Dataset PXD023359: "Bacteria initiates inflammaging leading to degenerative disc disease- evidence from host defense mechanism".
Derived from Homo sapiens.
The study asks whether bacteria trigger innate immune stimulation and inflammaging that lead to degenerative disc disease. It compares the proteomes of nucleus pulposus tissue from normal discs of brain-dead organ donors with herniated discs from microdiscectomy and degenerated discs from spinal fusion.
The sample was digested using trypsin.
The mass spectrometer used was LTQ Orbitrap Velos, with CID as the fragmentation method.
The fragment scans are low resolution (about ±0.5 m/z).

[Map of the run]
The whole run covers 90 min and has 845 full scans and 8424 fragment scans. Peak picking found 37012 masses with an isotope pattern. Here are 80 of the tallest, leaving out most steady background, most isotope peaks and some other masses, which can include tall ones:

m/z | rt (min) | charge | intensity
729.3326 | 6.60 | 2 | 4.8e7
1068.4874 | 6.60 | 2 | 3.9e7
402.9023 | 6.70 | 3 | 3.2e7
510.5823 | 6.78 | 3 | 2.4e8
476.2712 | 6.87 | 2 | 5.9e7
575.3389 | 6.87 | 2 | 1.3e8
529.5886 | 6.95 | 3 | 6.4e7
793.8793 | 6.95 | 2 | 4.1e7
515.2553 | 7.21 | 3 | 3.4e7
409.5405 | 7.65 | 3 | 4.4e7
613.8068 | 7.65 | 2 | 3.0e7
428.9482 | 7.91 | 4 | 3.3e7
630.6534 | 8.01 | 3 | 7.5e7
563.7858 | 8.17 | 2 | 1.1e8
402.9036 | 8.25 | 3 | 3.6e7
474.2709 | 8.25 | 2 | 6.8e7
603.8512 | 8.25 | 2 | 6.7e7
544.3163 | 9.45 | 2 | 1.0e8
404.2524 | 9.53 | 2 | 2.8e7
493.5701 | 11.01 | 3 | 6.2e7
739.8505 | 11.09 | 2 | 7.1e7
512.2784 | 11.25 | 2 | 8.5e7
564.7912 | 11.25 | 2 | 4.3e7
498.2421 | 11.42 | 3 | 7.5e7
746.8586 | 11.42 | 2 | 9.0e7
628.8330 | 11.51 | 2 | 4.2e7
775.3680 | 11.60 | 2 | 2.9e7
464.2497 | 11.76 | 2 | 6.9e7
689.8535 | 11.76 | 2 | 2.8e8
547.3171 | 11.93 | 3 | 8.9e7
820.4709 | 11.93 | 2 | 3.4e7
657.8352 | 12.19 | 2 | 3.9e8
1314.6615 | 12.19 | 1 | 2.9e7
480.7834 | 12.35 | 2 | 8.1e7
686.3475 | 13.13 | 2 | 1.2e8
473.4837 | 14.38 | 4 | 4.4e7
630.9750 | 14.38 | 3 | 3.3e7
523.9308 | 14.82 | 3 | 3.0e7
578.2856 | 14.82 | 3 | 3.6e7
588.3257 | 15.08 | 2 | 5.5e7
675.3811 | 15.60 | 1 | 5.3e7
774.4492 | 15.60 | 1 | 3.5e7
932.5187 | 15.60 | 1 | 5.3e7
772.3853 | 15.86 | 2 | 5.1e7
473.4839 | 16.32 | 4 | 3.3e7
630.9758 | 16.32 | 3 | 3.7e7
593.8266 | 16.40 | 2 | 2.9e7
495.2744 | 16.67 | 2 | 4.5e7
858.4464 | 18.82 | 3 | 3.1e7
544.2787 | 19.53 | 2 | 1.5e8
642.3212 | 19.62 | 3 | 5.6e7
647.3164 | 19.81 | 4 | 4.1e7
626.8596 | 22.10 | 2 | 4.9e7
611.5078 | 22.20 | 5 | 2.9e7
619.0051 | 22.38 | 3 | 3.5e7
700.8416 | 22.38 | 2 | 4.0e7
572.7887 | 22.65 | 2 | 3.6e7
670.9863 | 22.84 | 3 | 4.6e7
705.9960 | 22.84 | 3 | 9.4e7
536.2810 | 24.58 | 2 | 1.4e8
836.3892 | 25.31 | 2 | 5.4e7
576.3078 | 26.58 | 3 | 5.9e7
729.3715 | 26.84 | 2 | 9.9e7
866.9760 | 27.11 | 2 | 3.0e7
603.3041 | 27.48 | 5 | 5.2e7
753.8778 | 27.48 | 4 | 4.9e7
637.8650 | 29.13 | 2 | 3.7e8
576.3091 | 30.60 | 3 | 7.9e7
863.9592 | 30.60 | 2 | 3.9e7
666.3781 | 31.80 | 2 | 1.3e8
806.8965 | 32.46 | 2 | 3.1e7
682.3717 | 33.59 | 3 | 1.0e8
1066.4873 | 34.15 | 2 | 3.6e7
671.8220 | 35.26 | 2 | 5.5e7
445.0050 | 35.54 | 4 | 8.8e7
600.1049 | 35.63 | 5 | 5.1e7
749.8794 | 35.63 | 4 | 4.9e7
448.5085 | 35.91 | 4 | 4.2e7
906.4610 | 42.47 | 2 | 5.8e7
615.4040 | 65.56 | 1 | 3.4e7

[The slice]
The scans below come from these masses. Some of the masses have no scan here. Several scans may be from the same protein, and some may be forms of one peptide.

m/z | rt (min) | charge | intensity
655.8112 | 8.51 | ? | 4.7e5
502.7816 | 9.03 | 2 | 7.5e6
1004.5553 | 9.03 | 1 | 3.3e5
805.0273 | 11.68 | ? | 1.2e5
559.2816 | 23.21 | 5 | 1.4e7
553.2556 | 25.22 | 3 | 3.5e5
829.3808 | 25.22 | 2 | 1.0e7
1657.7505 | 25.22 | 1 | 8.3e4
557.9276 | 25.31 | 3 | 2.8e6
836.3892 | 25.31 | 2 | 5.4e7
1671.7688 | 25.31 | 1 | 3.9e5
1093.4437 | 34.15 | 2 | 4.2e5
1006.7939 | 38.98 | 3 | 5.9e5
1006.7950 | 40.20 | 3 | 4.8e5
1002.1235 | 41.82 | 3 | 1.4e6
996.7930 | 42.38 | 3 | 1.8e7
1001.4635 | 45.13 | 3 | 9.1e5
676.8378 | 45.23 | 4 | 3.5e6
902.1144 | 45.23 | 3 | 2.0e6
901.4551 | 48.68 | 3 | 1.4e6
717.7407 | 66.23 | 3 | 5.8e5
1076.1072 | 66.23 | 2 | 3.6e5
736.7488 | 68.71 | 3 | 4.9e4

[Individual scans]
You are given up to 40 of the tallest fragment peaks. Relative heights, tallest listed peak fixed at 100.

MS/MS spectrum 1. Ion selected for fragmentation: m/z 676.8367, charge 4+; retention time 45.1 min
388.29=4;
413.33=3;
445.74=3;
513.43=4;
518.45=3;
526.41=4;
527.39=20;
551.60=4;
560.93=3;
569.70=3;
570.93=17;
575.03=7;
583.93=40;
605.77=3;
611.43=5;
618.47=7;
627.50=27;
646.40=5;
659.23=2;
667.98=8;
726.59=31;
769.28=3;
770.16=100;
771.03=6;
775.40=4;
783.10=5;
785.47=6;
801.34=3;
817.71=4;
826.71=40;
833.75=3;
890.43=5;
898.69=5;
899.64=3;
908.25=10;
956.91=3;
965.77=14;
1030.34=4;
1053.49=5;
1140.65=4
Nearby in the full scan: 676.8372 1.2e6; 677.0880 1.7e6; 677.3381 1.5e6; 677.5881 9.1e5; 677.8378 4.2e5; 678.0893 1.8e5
Proposed sequence: RM(+15.99)PC(+71.04)AEDYLSVVLNQLC(+57.02)VLHEK (prob. 65%); alternatively RMP(+15.99)C(+71.04)AEDYLSVVLNQLC(+57.02)VLHEK (prob. 5%)
Peaks accounted for (first sequence):
388.29=4 "b(6)++";
413.33=3 "y(3)";
445.74=3 "?";
513.43=4 "?";
518.45=3 "?";
526.41=4 "y(4)";
527.39=20 "b(8)++";
551.60=4 "?";
560.93=3 "?";
569.70=3 "?";
570.93=17 "y(9)++";
575.03=7 "?";
583.93=40 "b(9)++";
605.77=3 "?";
611.43=5 "?";
618.47=7 "?";
627.50=27 "b(10)++ or y(10)++";
646.40=5 "b(5)";
659.23=2 "?";
667.98=8 "b(11)-H2O++ or y(11)-H2O++";
726.59=31 "y(12)++ or b(12)++";
769.28=3 "?";
770.16=100 "y(13)++";
771.03=6 "?";
775.40=4 "b(6)";
783.10=5 "b(13)++";
785.47=6 "y(6)";
801.34=3 "?";
817.71=4 "?";
826.71=40 "y(14)++";
833.75=3 "?";
890.43=5 "b(7)";
898.69=5 "y(7)";
899.64=3 "y(7) isotope";
908.25=10 "y(15)++";
956.91=3 "?";
965.77=14 "y(16)++";
1030.34=4 "y(17)++";
1053.49=5 "b(8)";
1140.65=4 "y(9)"

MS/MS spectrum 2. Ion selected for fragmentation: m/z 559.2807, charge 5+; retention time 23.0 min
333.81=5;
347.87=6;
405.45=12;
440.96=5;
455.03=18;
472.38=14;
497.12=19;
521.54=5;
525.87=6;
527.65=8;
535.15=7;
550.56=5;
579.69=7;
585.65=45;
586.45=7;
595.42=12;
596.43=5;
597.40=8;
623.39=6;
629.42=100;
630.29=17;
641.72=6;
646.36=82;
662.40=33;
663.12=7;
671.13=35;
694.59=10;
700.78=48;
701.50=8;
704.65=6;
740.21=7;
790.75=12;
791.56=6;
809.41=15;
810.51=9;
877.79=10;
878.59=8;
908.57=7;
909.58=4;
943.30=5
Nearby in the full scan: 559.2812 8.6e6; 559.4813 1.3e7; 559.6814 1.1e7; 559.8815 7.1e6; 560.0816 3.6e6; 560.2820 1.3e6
Proposed sequence: no peptide assigned

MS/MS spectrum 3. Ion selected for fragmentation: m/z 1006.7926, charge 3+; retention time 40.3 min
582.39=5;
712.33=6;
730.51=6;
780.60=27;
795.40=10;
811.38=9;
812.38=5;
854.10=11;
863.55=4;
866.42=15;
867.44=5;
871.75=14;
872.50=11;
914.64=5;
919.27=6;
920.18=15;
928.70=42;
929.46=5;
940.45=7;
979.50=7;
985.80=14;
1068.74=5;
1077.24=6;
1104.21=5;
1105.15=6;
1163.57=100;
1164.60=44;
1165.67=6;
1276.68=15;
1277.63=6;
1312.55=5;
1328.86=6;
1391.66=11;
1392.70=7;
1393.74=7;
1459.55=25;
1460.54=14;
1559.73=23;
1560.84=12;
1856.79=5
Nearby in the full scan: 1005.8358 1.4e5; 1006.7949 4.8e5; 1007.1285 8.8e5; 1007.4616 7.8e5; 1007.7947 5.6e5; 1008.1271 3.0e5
Proposed sequence: SHC(+57.02)IAE(+14.02)VENDE(+14.02)M(+15.99)PADLPSLAADFVESK (prob. 40%); alternatively SHC(+57.02)IAE(+14.02)VEND(+14.02)EM(+15.99)PADLPSLAADFVESK (prob. 20%); alternatively SHC(+57.02)IAE(+14.02)VE(+14.02)NDEM(+15.99)PADLPSLAADFVESK (prob. 15%)
Peaks accounted for (first sequence):
582.39=5 "y(11)++";
712.33=6 "b(6)";
730.51=6 "b(12)++";
780.60=27 "y(15)++";
795.40=10 "y(7)";
811.38=9 "b(7)";
812.38=5 "b(7) isotope";
854.10=11 "y(16)++";
863.55=4 "?";
866.42=15 "y(8)";
867.44=5 "y(8) isotope";
871.75=14 "b(15)++";
872.50=11 "?";
914.64=5 "?";
919.27=6 "?";
920.18=15 "?";
928.70=42 "b(16)++";
929.46=5 "?";
940.45=7 "b(8)";
979.50=7 "y(9)";
985.80=14 "?";
1068.74=5 "?";
1077.24=6 "b(19)++";
1104.21=5 "?";
1105.15=6 "?";
1163.57=100 "y(11)";
1164.60=44 "y(11) isotope";
1165.67=6 "?";
1276.68=15 "y(12)";
1277.63=6 "y(12) isotope";
1312.55=5 "b(11)";
1328.86=6 "b(24)++";
1391.66=11 "y(13)";
1392.70=7 "y(13) isotope";
1393.74=7 "?";
1459.55=25 "b(12)";
1460.54=14 "b(12) isotope";
1559.73=23 "y(15)";
1560.84=12 "y(15) isotope";
1856.79=5 "?"

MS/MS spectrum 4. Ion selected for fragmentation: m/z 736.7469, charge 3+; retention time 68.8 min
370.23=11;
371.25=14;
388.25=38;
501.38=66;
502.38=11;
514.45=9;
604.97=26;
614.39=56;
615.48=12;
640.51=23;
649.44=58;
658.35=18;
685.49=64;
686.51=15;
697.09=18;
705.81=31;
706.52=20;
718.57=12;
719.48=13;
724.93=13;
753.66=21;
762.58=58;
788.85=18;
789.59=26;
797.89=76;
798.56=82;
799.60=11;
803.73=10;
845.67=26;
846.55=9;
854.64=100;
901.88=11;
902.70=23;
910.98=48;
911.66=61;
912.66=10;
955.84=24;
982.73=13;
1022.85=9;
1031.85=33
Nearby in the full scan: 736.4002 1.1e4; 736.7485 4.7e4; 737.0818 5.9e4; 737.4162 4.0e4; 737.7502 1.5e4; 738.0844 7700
Proposed sequence: (+57.02)-QLYNVEATSYALLALLQLK (prob. 45%); alternatively QLYNVE(+57.02)ATSYALLALLQLK (prob. 20%)
Peaks accounted for (first sequence):
370.23=11 "y(3)-H2O";
371.25=14 "y(3)-NH3";
388.25=38 "y(3)";
501.38=66 "y(4)";
502.38=11 "y(4) isotope";
514.45=9 "?";
604.97=26 "b(10)-H2O++";
614.39=56 "y(5)";
615.48=12 "y(5) isotope";
640.51=23 "b(11)-H2O++";
649.44=58 "b(11)++";
658.35=18 "b(5)-NH3";
685.49=64 "y(6)";
686.51=15 "y(6) isotope";
697.09=18 "b(12)-H2O++";
705.81=31 "b(12)++";
706.52=20 "?";
718.57=12 "?";
719.48=13 "?";
724.93=13 "?";
753.66=21 "?";
762.58=58 "b(13)++";
788.85=18 "?";
789.59=26 "?";
797.89=76 "b(14)++";
798.56=82 "y(7)";
799.60=11 "y(7) isotope";
803.73=10 "?";
845.67=26 "b(15)-H2O++";
846.55=9 "?";
854.64=100 "b(15)++";
901.88=11 "?";
902.70=23 "?";
910.98=48 "b(16)++";
911.66=61 "y(8)";
912.66=10 "y(8) isotope";
955.84=24 "y(17)++";
982.73=13 "y(9)";
1022.85=9 "?";
1031.85=33 "b(18)++"

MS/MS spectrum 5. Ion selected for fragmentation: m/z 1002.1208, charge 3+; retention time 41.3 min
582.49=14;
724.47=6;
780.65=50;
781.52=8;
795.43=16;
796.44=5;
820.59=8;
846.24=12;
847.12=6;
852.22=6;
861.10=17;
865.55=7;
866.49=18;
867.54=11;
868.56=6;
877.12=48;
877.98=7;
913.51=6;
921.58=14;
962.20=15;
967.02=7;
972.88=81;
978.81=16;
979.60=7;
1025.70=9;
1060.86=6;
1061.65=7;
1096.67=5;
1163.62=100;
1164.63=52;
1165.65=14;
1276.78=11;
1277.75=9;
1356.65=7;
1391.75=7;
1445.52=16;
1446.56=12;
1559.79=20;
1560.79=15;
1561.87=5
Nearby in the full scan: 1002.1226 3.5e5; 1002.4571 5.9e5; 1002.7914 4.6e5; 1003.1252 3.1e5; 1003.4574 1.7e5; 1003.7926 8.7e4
Proposed sequence: SHC(+57.02)IAE(+14.02)VENDEM(+15.99)PADLPSLAADFVESK (prob. 10%); alternatively SHC(+57.02)IAEVE(+14.02)NDEM(+15.99)PADLPSLAADFVESK (prob. 10%); alternatively SHC(+57.02)IAEVENDE(+14.02)M(+15.99)PADLPSLAADFVESK (prob. 10%); alternatively SHC(+57.02)IAEVEND(+14.02)EM(+15.99)PADLPSLAADFVESK (prob. 5%)
Peaks accounted for (first sequence):
582.49=14 "y(11)++";
724.47=6 "y(6)";
780.65=50 "y(15)++";
781.52=8 "?";
795.43=16 "y(7)";
796.44=5 "y(7) isotope";
820.59=8 "?";
846.24=12 "?";
847.12=6 "?";
852.22=6 "?";
861.10=17 "?";
865.55=7 "?";
866.49=18 "y(8)";
867.54=11 "y(8) isotope";
868.56=6 "?";
877.12=48 "?";
877.98=7 "?";
913.51=6 "?";
921.58=14 "b(16)++";
962.20=15 "?";
967.02=7 "y(18)-H2O++";
972.88=81 "?";
978.81=16 "?";
979.60=7 "?";
1025.70=9 "?";
1060.86=6 "?";
1061.65=7 "?";
1096.67=5 "b(20)-H2O++";
1163.62=100 "y(11)";
1164.63=52 "y(11) isotope";
1165.65=14 "?";
1276.78=11 "y(12)";
1277.75=9 "y(12) isotope";
1356.65=7 "?";
1391.75=7 "y(13)";
1445.52=16 "b(12)";
1446.56=12 "b(12) isotope";
1559.79=20 "y(15)";
1560.79=15 "y(15) isotope";
1561.87=5 "?"

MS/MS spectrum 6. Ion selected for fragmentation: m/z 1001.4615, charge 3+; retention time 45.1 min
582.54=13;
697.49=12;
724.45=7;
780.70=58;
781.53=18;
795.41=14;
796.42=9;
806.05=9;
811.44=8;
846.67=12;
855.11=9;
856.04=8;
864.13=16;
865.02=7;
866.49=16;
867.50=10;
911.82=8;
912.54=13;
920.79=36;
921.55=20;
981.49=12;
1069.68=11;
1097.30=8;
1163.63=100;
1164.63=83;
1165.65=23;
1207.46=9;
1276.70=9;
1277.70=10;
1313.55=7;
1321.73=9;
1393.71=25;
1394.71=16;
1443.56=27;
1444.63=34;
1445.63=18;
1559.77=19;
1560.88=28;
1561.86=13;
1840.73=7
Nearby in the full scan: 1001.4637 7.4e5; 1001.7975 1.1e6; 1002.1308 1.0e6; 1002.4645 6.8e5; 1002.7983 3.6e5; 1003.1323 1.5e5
Proposed sequence: SHC(+57.02)IAE(+14.02)VE(+14.02)NDEMPADLPSLAADFVESK (prob. 15%); alternatively SHC(+57.02)IAE(+14.02)VENDE(+14.02)MPADLPSLAADFVESK (prob. 10%); alternatively SHC(+57.02)IAE(+14.02)VEND(+14.02)EMPADLPSLAADFVESK (prob. 5%)
Peaks accounted for (first sequence):
582.54=13 "y(11)++";
697.49=12 "?";
724.45=7 "y(6)";
780.70=58 "y(15)++";
781.53=18 "?";
795.41=14 "y(7)";
796.42=9 "y(7) isotope";
806.05=9 "?";
811.44=8 "b(7)";
846.67=12 "?";
855.11=9 "b(15)-H2O++";
856.04=8 "?";
864.13=16 "b(15)++";
865.02=7 "?";
866.49=16 "y(8)";
867.50=10 "y(8) isotope";
911.82=8 "?";
912.54=13 "?";
920.79=36 "b(16)++";
921.55=20 "?";
981.49=12 "?";
1069.68=11 "?";
1097.30=8 "?";
1163.63=100 "y(11)";
1164.63=83 "y(11) isotope";
1165.65=23 "?";
1207.46=9 "?";
1276.70=9 "y(12)";
1277.70=10 "?";
1313.55=7 "?";
1321.73=9 "?";
1393.71=25 "?";
1394.71=16 "?";
1443.56=27 "b(12)";
1444.63=34 "?";
1445.63=18 "?";
1559.77=19 "y(15)";
1560.88=28 "?";
1561.86=13 "?";
1840.73=7 "?"

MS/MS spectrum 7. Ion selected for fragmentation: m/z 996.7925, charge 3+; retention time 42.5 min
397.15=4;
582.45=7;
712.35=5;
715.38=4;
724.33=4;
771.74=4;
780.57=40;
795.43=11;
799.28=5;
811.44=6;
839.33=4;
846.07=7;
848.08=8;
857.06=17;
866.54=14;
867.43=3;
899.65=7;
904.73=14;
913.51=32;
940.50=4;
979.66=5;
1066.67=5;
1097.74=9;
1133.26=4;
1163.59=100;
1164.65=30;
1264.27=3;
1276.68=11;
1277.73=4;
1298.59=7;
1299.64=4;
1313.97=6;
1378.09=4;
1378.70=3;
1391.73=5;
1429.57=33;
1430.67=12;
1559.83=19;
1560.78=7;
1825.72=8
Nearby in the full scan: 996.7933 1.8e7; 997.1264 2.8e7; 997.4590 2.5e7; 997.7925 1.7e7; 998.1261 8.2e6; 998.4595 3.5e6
Proposed sequence: SHC(+57.02)IAE(+14.02)VENDEMPADLPSLAADFVESK (prob. 80%)
Peaks accounted for:
397.15=4 "?";
582.45=7 "y(11)++";
712.35=5 "b(6)";
715.38=4 "b(12)++";
724.33=4 "y(6)";
771.74=4 "?";
780.57=40 "y(15)++";
795.43=11 "y(7)";
799.28=5 "b(14)++";
811.44=6 "b(7)";
839.33=4 "?";
846.07=7 "y(16)++";
848.08=8 "b(15)-H2O++";
857.06=17 "b(15)++";
866.54=14 "y(8)";
867.43=3 "y(8) isotope";
899.65=7 "?";
904.73=14 "b(16)-H2O++ or b(16)-NH3++";
913.51=32 "b(16)++";
940.50=4 "b(8)";
979.66=5 "y(9)";
1066.67=5 "y(10)";
1097.74=9 "b(20)++";
1133.26=4 "b(21)++";
1163.59=100 "y(11)";
1164.65=30 "y(11) isotope";
1264.27=3 "b(23)++";
1276.68=11 "y(12)";
1277.73=4 "y(12) isotope";
1298.59=7 "b(11)";
1299.64=4 "b(11) isotope";
1313.97=6 "b(24)++";
1378.09=4 "b(25)++";
1378.70=3 "?";
1391.73=5 "y(13)";
1429.57=33 "b(12)";
1430.67=12 "b(12) isotope";
1559.83=19 "y(15)";
1560.78=7 "y(15) isotope";
1825.72=8 "b(16)"

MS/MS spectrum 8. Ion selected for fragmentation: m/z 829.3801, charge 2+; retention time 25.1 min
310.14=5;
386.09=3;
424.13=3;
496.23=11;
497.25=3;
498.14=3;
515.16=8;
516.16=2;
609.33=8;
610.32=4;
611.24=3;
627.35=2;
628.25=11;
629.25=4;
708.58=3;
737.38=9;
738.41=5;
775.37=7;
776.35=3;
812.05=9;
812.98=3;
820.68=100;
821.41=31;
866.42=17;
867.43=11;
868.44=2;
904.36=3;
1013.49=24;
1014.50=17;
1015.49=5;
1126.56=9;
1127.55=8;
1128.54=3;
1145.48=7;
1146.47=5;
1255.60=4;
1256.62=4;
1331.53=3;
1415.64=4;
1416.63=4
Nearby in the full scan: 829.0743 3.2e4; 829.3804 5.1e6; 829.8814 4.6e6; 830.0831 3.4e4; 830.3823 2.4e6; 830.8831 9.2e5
Proposed sequence: QNC(+57.02)ELFEQLGEYK (prob. 99%)
Peaks accounted for:
310.14=5 "y(2)";
386.09=3 "b(3)-NH3";
424.13=3 "?";
496.23=11 "y(4)";
497.25=3 "y(4) isotope";
498.14=3 "?";
515.16=8 "b(4)-NH3";
516.16=2 "b(4)-NH3 isotope";
609.33=8 "y(5)";
610.32=4 "y(5) isotope";
611.24=3 "?";
627.35=2 "b(5)-H2O";
628.25=11 "b(5)-NH3";
629.25=4 "b(5)-NH3 isotope";
708.58=3 "?";
737.38=9 "y(6)";
738.41=5 "y(6) isotope";
775.37=7 "b(6)-NH3";
776.35=3 "b(6)-NH3 isotope";
812.05=9 "?";
812.98=3 "?";
820.68=100 "prec-H2O++";
821.41=31 "?";
866.42=17 "y(7)";
867.43=11 "y(7) isotope";
868.44=2 "?";
904.36=3 "b(7)-NH3";
1013.49=24 "y(8)";
1014.50=17 "y(8) isotope";
1015.49=5 "?";
1126.56=9 "y(9)";
1127.55=8 "y(9) isotope";
1128.54=3 "?";
1145.48=7 "b(9)-NH3";
1146.47=5 "b(9)-NH3 isotope";
1255.60=4 "y(10)";
1256.62=4 "?";
1331.53=3 "b(11)-NH3";
1415.64=4 "y(11)";
1416.63=4 "y(11) isotope"

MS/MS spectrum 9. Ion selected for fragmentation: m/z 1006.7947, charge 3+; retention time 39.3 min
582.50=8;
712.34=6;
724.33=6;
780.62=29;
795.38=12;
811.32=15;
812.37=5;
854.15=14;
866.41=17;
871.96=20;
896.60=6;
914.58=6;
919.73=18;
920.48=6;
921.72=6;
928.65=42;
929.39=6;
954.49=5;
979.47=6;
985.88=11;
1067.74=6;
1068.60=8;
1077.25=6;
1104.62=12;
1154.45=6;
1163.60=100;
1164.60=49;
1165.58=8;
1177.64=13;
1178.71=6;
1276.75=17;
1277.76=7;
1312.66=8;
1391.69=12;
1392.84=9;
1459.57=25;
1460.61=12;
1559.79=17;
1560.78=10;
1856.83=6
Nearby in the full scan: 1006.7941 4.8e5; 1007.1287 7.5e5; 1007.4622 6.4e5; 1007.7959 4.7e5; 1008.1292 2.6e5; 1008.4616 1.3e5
Proposed sequence: SHC(+57.02)IAE(+14.02)VE(+14.02)NDEM(+15.99)PADLPSLAADFVESK (prob. 70%); alternatively SHC(+57.02)IAE(+14.02)VENDE(+14.02)M(+15.99)PADLPSLAADFVESK (prob. 10%)
Peaks accounted for (first sequence):
582.50=8 "y(11)++";
712.34=6 "b(6)";
724.33=6 "y(6)";
780.62=29 "y(15)++";
795.38=12 "y(7)";
811.32=15 "b(7)";
812.37=5 "b(7) isotope";
854.15=14 "y(16)++";
866.41=17 "y(8)";
871.96=20 "b(15)++";
896.60=6 "?";
914.58=6 "?";
919.73=18 "b(16)-H2O++ or b(16)-NH3++";
920.48=6 "?";
921.72=6 "?";
928.65=42 "b(16)++";
929.39=6 "?";
954.49=5 "b(8)";
979.47=6 "y(9)";
985.88=11 "?";
1067.74=6 "?";
1068.60=8 "?";
1077.25=6 "b(19)++";
1104.62=12 "y(20)++";
1154.45=6 "y(21)++";
1163.60=100 "y(11)";
1164.60=49 "y(11) isotope";
1165.58=8 "?";
1177.64=13 "?";
1178.71=6 "?";
1276.75=17 "y(12)";
1277.76=7 "y(12) isotope";
1312.66=8 "b(11)";
1391.69=12 "y(13)";
1392.84=9 "y(13) isotope";
1459.57=25 "b(12)";
1460.61=12 "b(12) isotope";
1559.79=17 "y(15)";
1560.78=10 "y(15) isotope";
1856.83=6 "?"

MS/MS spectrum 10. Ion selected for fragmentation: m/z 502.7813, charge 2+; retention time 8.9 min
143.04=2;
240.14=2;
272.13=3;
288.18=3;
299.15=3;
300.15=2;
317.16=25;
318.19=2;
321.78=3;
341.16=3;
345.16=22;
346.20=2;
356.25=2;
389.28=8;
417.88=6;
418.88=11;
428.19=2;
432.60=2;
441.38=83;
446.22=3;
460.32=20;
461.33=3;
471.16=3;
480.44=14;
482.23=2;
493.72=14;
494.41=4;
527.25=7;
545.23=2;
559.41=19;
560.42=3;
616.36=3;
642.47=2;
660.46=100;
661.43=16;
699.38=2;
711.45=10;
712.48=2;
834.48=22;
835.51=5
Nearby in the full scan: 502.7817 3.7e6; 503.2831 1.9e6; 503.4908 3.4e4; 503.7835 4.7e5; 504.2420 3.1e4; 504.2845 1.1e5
Proposed sequence: R(+14.02)SSTVDGLR (prob. 85%)
Peaks accounted for:
143.04=2 "?";
240.14=2 "?";
272.13=3 "?";
288.18=3 "y(2)";
299.15=3 "?";
300.15=2 "?";
317.16=25 "a(3)";
318.19=2 "?";
321.78=3 "?";
341.16=3 "?";
345.16=22 "b(3) or y(3)";
346.20=2 "?";
356.25=2 "?";
389.28=8 "?";
417.88=6 "y(8)++";
418.88=11 "?";
428.19=2 "b(4)-H2O";
432.60=2 "?";
441.38=83 "?";
446.22=3 "b(4)";
460.32=20 "y(4)";
461.33=3 "y(4) isotope";
471.16=3 "?";
480.44=14 "?";
482.23=2 "?";
493.72=14 "prec-H2O++";
494.41=4 "?";
527.25=7 "b(5)-H2O";
545.23=2 "b(5)";
559.41=19 "y(5)";
560.42=3 "y(5) isotope";
616.36=3 "?";
642.47=2 "?";
660.46=100 "y(6)";
661.43=16 "y(6) isotope";
699.38=2 "b(7)-H2O";
711.45=10 "?";
712.48=2 "?";
834.48=22 "y(8)";
835.51=5 "y(8) isotope"

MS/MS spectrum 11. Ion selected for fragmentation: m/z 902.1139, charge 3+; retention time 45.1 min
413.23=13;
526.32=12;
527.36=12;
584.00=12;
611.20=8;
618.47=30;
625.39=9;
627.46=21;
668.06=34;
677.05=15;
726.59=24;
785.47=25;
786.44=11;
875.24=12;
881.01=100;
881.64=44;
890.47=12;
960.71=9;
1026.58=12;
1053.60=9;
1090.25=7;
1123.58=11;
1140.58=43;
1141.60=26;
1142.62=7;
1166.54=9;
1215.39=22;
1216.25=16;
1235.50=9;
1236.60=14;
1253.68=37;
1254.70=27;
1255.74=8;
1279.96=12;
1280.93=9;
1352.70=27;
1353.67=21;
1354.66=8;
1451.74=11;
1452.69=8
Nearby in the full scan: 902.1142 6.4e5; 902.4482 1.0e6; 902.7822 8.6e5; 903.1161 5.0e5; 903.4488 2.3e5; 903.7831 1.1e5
Proposed sequence: RM(+15.99)PC(+57.02)AE(+14.02)DYLSVVLNQLC(+57.02)VLHEK (prob. 45%); alternatively RM(+15.99)PC(+57.02)AED(+14.02)YLSVVLNQLC(+57.02)VLHEK (prob. 20%); alternatively R(+14.02)M(+15.99)PC(+57.02)AEDYLSVVLNQLC(+57.02)VLHEK (prob. 20%)
Peaks accounted for (first sequence):
413.23=13 "y(3)";
526.32=12 "y(4)";
527.36=12 "b(8)++";
584.00=12 "b(9)++";
611.20=8 "?";
618.47=30 "?";
625.39=9 "y(5)";
627.46=21 "b(10)++ or y(10)++";
668.06=34 "b(11)-H2O++ or y(11)-H2O++";
677.05=15 "y(11)++ or b(11)++";
726.59=24 "y(12)++ or b(12)++";
785.47=25 "y(6)";
786.44=11 "y(6) isotope";
875.24=12 "?";
881.01=100 "?";
881.64=44 "?";
890.47=12 "b(7)";
960.71=9 "b(16)++";
1026.58=12 "y(8)";
1053.60=9 "?";
1090.25=7 "b(18)++";
1123.58=11 "y(9)-NH3";
1140.58=43 "y(9)";
1141.60=26 "y(9) isotope";
1142.62=7 "?";
1166.54=9 "b(9)";
1215.39=22 "b(20)++";
1216.25=16 "?";
1235.50=9 "b(10)-H2O";
1236.60=14 "b(10)-NH3 or y(10)-NH3";
1253.68=37 "y(10)";
1254.70=27 "y(10) isotope";
1255.74=8 "?";
1279.96=12 "b(21)++";
1280.93=9 "?";
1352.70=27 "y(11) or b(11)";
1353.67=21 "?";
1354.66=8 "?";
1451.74=11 "b(12) or y(12)";
1452.69=8 "?"

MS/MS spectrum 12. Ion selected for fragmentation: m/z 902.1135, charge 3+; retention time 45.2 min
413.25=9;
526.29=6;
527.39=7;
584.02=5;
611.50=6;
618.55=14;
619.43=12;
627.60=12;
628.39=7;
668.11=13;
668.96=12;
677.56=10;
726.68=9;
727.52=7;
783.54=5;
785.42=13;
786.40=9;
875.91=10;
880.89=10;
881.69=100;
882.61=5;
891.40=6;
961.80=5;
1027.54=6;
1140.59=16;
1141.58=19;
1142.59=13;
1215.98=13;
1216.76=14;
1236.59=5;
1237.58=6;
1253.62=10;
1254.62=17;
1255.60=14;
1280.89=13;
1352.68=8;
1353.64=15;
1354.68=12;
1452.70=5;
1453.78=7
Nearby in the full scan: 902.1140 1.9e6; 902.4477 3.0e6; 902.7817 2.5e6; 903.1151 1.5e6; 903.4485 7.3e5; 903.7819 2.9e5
Proposed sequence: none found

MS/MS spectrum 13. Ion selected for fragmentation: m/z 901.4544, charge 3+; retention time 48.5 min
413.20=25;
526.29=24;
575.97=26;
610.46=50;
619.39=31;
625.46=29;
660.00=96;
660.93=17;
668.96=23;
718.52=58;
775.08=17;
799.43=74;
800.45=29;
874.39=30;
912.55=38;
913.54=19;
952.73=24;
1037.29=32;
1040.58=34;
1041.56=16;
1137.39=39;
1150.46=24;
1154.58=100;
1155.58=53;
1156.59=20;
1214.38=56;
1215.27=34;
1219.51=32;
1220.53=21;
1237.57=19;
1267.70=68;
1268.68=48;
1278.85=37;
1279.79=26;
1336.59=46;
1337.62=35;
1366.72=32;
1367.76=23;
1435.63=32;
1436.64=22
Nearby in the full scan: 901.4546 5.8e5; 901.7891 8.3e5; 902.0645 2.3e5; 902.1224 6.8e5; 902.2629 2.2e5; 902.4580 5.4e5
Proposed sequence: unidentified

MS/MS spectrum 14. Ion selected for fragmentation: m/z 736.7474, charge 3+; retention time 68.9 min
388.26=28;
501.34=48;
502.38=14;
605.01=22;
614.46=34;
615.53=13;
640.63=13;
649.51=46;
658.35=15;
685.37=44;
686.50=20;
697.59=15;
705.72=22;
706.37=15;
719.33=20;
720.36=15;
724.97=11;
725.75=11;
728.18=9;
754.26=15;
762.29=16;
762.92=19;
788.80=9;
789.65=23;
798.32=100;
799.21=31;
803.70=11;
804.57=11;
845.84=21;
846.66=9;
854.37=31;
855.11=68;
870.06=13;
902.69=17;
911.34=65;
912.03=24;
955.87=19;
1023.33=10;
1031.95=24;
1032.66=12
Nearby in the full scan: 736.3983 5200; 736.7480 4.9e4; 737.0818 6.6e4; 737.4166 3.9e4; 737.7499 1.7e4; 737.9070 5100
Proposed sequence: (+57.02)-QLYNVEATSYALLALLQLK (prob. 55%); alternatively QLYNVE(+57.02)ATSYALLALLQLK (prob. 15%)
Peaks accounted for (first sequence):
388.26=28 "y(3)";
501.34=48 "y(4)";
502.38=14 "y(4) isotope";
605.01=22 "b(10)-H2O++";
614.46=34 "y(5)";
615.53=13 "y(5) isotope";
640.63=13 "?";
649.51=46 "b(11)++";
658.35=15 "b(5)-NH3 or y(12)-H2O++";
685.37=44 "y(6)";
686.50=20 "y(6) isotope";
697.59=15 "?";
705.72=22 "b(12)++";
706.37=15 "?";
719.33=20 "?";
720.36=15 "?";
724.97=11 "?";
725.75=11 "?";
728.18=9 "?";
754.26=15 "?";
762.29=16 "b(13)++";
762.92=19 "?";
788.80=9 "?";
789.65=23 "?";
798.32=100 "y(7) or b(14)++";
799.21=31 "?";
803.70=11 "?";
804.57=11 "b(6)";
845.84=21 "?";
846.66=9 "?";
854.37=31 "b(15)++";
855.11=68 "?";
870.06=13 "?";
902.69=17 "?";
911.34=65 "b(16)++ or y(8)";
912.03=24 "?";
955.87=19 "y(17)++";
1023.33=10 "?";
1031.95=24 "b(18)++";
1032.66=12 "?"

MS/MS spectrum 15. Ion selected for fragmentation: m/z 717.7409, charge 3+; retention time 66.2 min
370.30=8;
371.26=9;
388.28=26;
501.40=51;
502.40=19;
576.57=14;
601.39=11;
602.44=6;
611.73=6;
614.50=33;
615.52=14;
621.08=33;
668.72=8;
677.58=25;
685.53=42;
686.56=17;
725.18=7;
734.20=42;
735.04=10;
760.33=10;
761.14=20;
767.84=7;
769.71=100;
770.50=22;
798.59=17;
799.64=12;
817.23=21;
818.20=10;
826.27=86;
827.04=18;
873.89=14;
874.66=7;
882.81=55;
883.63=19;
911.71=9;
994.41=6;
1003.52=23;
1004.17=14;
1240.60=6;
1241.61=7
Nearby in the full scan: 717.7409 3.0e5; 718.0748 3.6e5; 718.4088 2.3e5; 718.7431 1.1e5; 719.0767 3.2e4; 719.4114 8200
Proposed sequence: QLYNVEATSYALLALLQLK (prob. 99%)
Peaks accounted for:
370.30=8 "y(3)-H2O";
371.26=9 "y(3)-NH3";
388.28=26 "y(3)";
501.40=51 "y(4)";
502.40=19 "y(4) isotope";
576.57=14 "b(10)-H2O++";
601.39=11 "b(5)-NH3";
602.44=6 "?";
611.73=6 "b(11)-H2O++";
614.50=33 "y(5)";
615.52=14 "y(5) isotope";
621.08=33 "b(11)++";
668.72=8 "?";
677.58=25 "b(12)++";
685.53=42 "y(6)";
686.56=17 "y(6) isotope";
725.18=7 "b(13)-H2O++";
734.20=42 "b(13)++";
735.04=10 "?";
760.33=10 "?";
761.14=20 "?";
767.84=7 "y(14)++";
769.71=100 "b(14)++";
770.50=22 "?";
798.59=17 "y(7)";
799.64=12 "?";
817.23=21 "y(15)++ or b(15)-H2O++";
818.20=10 "?";
826.27=86 "b(15)++";
827.04=18 "?";
873.89=14 "?";
874.66=7 "?";
882.81=55 "b(16)++";
883.63=19 "?";
911.71=9 "y(8)";
994.41=6 "?";
1003.52=23 "?";
1004.17=14 "?";
1240.60=6 "b(11)";
1241.61=7 "?"

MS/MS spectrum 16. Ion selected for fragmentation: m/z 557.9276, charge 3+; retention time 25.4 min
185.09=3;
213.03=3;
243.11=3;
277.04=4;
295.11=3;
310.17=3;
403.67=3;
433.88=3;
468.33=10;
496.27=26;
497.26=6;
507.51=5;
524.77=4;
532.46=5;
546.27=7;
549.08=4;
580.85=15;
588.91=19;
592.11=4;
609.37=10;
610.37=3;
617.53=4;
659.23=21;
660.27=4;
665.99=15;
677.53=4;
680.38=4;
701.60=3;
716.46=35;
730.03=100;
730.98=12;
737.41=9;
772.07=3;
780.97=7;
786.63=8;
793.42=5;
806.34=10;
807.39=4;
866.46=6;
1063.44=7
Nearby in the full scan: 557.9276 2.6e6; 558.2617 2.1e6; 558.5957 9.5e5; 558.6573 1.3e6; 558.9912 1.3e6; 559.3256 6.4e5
Against scan 8, the neutral mass is about 14.02 Da heavier. The peaks in common include scan 8's y(2), y(4), y(5), y(6) and y(7).
Proposed sequence: QNC(+57.02)E(+14.02)LFEQLGEYK (prob. 90%)
Peaks accounted for:
185.09=3 "?";
213.03=3 "?";
243.11=3 "b(2)";
277.04=4 "?";
295.11=3 "?";
310.17=3 "y(2)";
403.67=3 "b(6)++";
433.88=3 "y(7)++";
468.33=10 "b(7)++";
496.27=26 "y(4)";
497.26=6 "y(4) isotope";
507.51=5 "y(8)++";
524.77=4 "?";
532.46=5 "b(8)++";
546.27=7 "b(4)";
549.08=4 "?";
580.85=15 "?";
588.91=19 "b(9)++";
592.11=4 "?";
609.37=10 "y(5)";
610.37=3 "y(5) isotope";
617.53=4 "b(10)++";
659.23=21 "b(5)";
660.27=4 "b(5) isotope";
665.99=15 "?";
677.53=4 "?";
680.38=4 "?";
701.60=3 "?";
716.46=35 "?";
730.03=100 "?";
730.98=12 "?";
737.41=9 "y(6)";
772.07=3 "?";
780.97=7 "?";
786.63=8 "?";
793.42=5 "?";
806.34=10 "b(6)";
807.39=4 "b(6) isotope";
866.46=6 "y(7)";
1063.44=7 "b(8)"

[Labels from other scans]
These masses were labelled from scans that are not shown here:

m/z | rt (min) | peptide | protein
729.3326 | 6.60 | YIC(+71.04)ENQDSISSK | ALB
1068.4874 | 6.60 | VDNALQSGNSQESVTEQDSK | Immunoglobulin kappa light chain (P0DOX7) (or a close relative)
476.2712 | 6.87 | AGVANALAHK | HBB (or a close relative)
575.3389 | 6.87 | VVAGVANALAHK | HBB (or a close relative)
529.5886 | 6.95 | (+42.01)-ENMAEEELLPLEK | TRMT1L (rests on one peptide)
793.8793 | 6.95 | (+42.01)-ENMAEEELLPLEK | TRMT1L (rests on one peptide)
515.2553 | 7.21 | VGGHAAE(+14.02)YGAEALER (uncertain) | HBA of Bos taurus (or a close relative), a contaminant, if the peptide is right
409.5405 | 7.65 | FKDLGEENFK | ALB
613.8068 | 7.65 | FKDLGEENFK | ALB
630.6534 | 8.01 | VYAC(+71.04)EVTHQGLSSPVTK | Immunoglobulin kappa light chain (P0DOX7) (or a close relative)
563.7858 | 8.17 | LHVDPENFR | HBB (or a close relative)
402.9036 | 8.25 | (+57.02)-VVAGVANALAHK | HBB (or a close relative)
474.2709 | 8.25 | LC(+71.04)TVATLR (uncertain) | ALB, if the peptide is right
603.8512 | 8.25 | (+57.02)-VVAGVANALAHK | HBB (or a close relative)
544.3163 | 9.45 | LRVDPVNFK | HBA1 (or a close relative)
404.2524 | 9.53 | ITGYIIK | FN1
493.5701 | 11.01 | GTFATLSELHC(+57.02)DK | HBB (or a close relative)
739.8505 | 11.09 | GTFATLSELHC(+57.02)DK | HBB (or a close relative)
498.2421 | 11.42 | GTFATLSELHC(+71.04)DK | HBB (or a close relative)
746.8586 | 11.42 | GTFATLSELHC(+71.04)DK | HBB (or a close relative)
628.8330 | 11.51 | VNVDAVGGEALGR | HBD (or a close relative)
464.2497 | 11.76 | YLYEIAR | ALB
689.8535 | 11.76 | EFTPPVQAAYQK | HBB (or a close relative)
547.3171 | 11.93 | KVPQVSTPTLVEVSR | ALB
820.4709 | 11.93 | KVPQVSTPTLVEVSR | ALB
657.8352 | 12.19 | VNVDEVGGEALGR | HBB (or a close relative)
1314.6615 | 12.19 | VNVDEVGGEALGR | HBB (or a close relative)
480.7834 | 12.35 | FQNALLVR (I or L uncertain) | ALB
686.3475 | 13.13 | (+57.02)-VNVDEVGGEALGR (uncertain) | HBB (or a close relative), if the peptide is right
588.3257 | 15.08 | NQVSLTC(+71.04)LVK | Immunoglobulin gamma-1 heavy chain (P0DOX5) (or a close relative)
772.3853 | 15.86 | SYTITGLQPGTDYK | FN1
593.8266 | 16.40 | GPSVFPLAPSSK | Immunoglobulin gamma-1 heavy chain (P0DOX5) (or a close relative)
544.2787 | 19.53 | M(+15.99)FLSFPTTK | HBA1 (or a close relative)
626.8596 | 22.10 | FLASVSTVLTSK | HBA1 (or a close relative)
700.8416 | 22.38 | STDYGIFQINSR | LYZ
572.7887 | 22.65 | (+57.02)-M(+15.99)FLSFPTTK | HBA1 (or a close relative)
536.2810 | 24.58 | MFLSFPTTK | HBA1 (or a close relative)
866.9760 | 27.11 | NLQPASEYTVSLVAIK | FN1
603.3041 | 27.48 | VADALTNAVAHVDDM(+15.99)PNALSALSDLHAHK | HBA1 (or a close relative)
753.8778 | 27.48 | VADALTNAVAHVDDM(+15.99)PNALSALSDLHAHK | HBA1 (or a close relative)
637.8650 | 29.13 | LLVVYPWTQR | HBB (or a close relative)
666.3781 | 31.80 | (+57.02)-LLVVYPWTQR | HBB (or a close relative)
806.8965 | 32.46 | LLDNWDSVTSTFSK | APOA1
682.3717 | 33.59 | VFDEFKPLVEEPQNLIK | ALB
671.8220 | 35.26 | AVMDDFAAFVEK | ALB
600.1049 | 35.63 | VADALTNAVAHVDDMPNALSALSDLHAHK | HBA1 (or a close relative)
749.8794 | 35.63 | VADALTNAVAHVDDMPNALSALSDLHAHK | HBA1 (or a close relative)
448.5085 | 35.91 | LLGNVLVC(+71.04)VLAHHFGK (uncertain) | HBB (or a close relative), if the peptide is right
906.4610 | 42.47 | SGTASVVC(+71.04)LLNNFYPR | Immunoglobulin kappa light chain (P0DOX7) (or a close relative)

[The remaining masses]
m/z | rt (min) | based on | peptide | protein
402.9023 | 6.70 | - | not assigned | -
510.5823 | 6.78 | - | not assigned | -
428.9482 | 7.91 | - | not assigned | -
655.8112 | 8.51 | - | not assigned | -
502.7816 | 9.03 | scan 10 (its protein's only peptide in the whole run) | R(+14.02)SSTVDGLR | C2orf49 (rests on one peptide)
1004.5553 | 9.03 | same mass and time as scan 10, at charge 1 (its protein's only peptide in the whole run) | R(+14.02)SSTVDGLR | C2orf49 (rests on one peptide)
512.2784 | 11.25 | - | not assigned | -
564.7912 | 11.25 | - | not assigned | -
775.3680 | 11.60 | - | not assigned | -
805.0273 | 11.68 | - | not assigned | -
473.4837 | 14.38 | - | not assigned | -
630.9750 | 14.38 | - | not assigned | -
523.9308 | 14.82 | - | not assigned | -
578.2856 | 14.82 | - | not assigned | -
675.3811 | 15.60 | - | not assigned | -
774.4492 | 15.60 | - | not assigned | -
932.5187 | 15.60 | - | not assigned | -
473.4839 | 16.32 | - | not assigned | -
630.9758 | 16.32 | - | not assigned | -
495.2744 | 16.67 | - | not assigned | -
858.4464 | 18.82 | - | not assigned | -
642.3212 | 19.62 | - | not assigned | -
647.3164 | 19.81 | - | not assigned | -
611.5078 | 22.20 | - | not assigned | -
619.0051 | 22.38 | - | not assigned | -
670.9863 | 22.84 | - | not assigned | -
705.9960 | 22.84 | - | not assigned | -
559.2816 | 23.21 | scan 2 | not assigned | -
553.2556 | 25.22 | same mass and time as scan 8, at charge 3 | QNC(+57.02)ELFEQLGEYK | ALB
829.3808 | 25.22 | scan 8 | QNC(+57.02)ELFEQLGEYK | ALB
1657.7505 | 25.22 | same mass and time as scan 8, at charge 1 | QNC(+57.02)ELFEQLGEYK | ALB
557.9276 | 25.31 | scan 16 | QNC(+57.02)E(+14.02)LFEQLGEYK | ALB
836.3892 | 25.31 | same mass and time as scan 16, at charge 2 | QNC(+57.02)E(+14.02)LFEQLGEYK | ALB
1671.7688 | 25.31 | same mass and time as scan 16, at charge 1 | QNC(+57.02)E(+14.02)LFEQLGEYK | ALB
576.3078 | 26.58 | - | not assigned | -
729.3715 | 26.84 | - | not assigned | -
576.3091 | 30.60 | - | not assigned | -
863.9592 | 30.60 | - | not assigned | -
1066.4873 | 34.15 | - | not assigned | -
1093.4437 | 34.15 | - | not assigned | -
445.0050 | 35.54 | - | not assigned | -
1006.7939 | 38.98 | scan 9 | SHC(+57.02)IAE(+14.02)VE(+14.02)NDEM(+15.99)PADLPSLAADFVESK (uncertain) | ALB, if the peptide is right
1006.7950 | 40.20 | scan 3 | SHC(+57.02)IAE(+14.02)VENDE(+14.02)M(+15.99)PADLPSLAADFVESK (site uncertain) | ALB
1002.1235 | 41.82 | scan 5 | SHC(+57.02)IAE(+14.02)VENDEM(+15.99)PADLPSLAADFVESK (only a guess) | ALB, if the peptide is right
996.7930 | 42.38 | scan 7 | SHC(+57.02)IAE(+14.02)VENDEMPADLPSLAADFVESK (uncertain) | ALB, if the peptide is right
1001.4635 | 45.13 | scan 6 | SHC(+57.02)IAE(+14.02)VE(+14.02)NDEMPADLPSLAADFVESK (only a guess) | ALB, if the peptide is right
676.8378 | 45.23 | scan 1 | RM(+15.99)PC(+71.04)AEDYLSVVLNQLC(+57.02)VLHEK (uncertain) | ALB, if the peptide is right
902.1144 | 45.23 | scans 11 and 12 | RM(+15.99)PC(+57.02)AE(+14.02)DYLSVVLNQLC(+57.02)VLHEK (site uncertain) | ALB
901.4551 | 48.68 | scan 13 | not assigned | -
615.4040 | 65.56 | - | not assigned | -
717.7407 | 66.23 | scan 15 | QLYNVEATSYALLALLQLK | C3
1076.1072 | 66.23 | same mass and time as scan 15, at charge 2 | QLYNVEATSYALLALLQLK | C3
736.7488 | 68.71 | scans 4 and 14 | (+57.02)-QLYNVEATSYALLALLQLK (uncertain) | C3, if the peptide is right

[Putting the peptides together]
- Scans 3, 8, 11 and 16: 3 peptides of Albumin (ALB, P02768). These scans cover residues 311-337, 414-426 and 469-490 of its 609 residues. Scans 1, 5, 6, 7 and 9 may belong here too.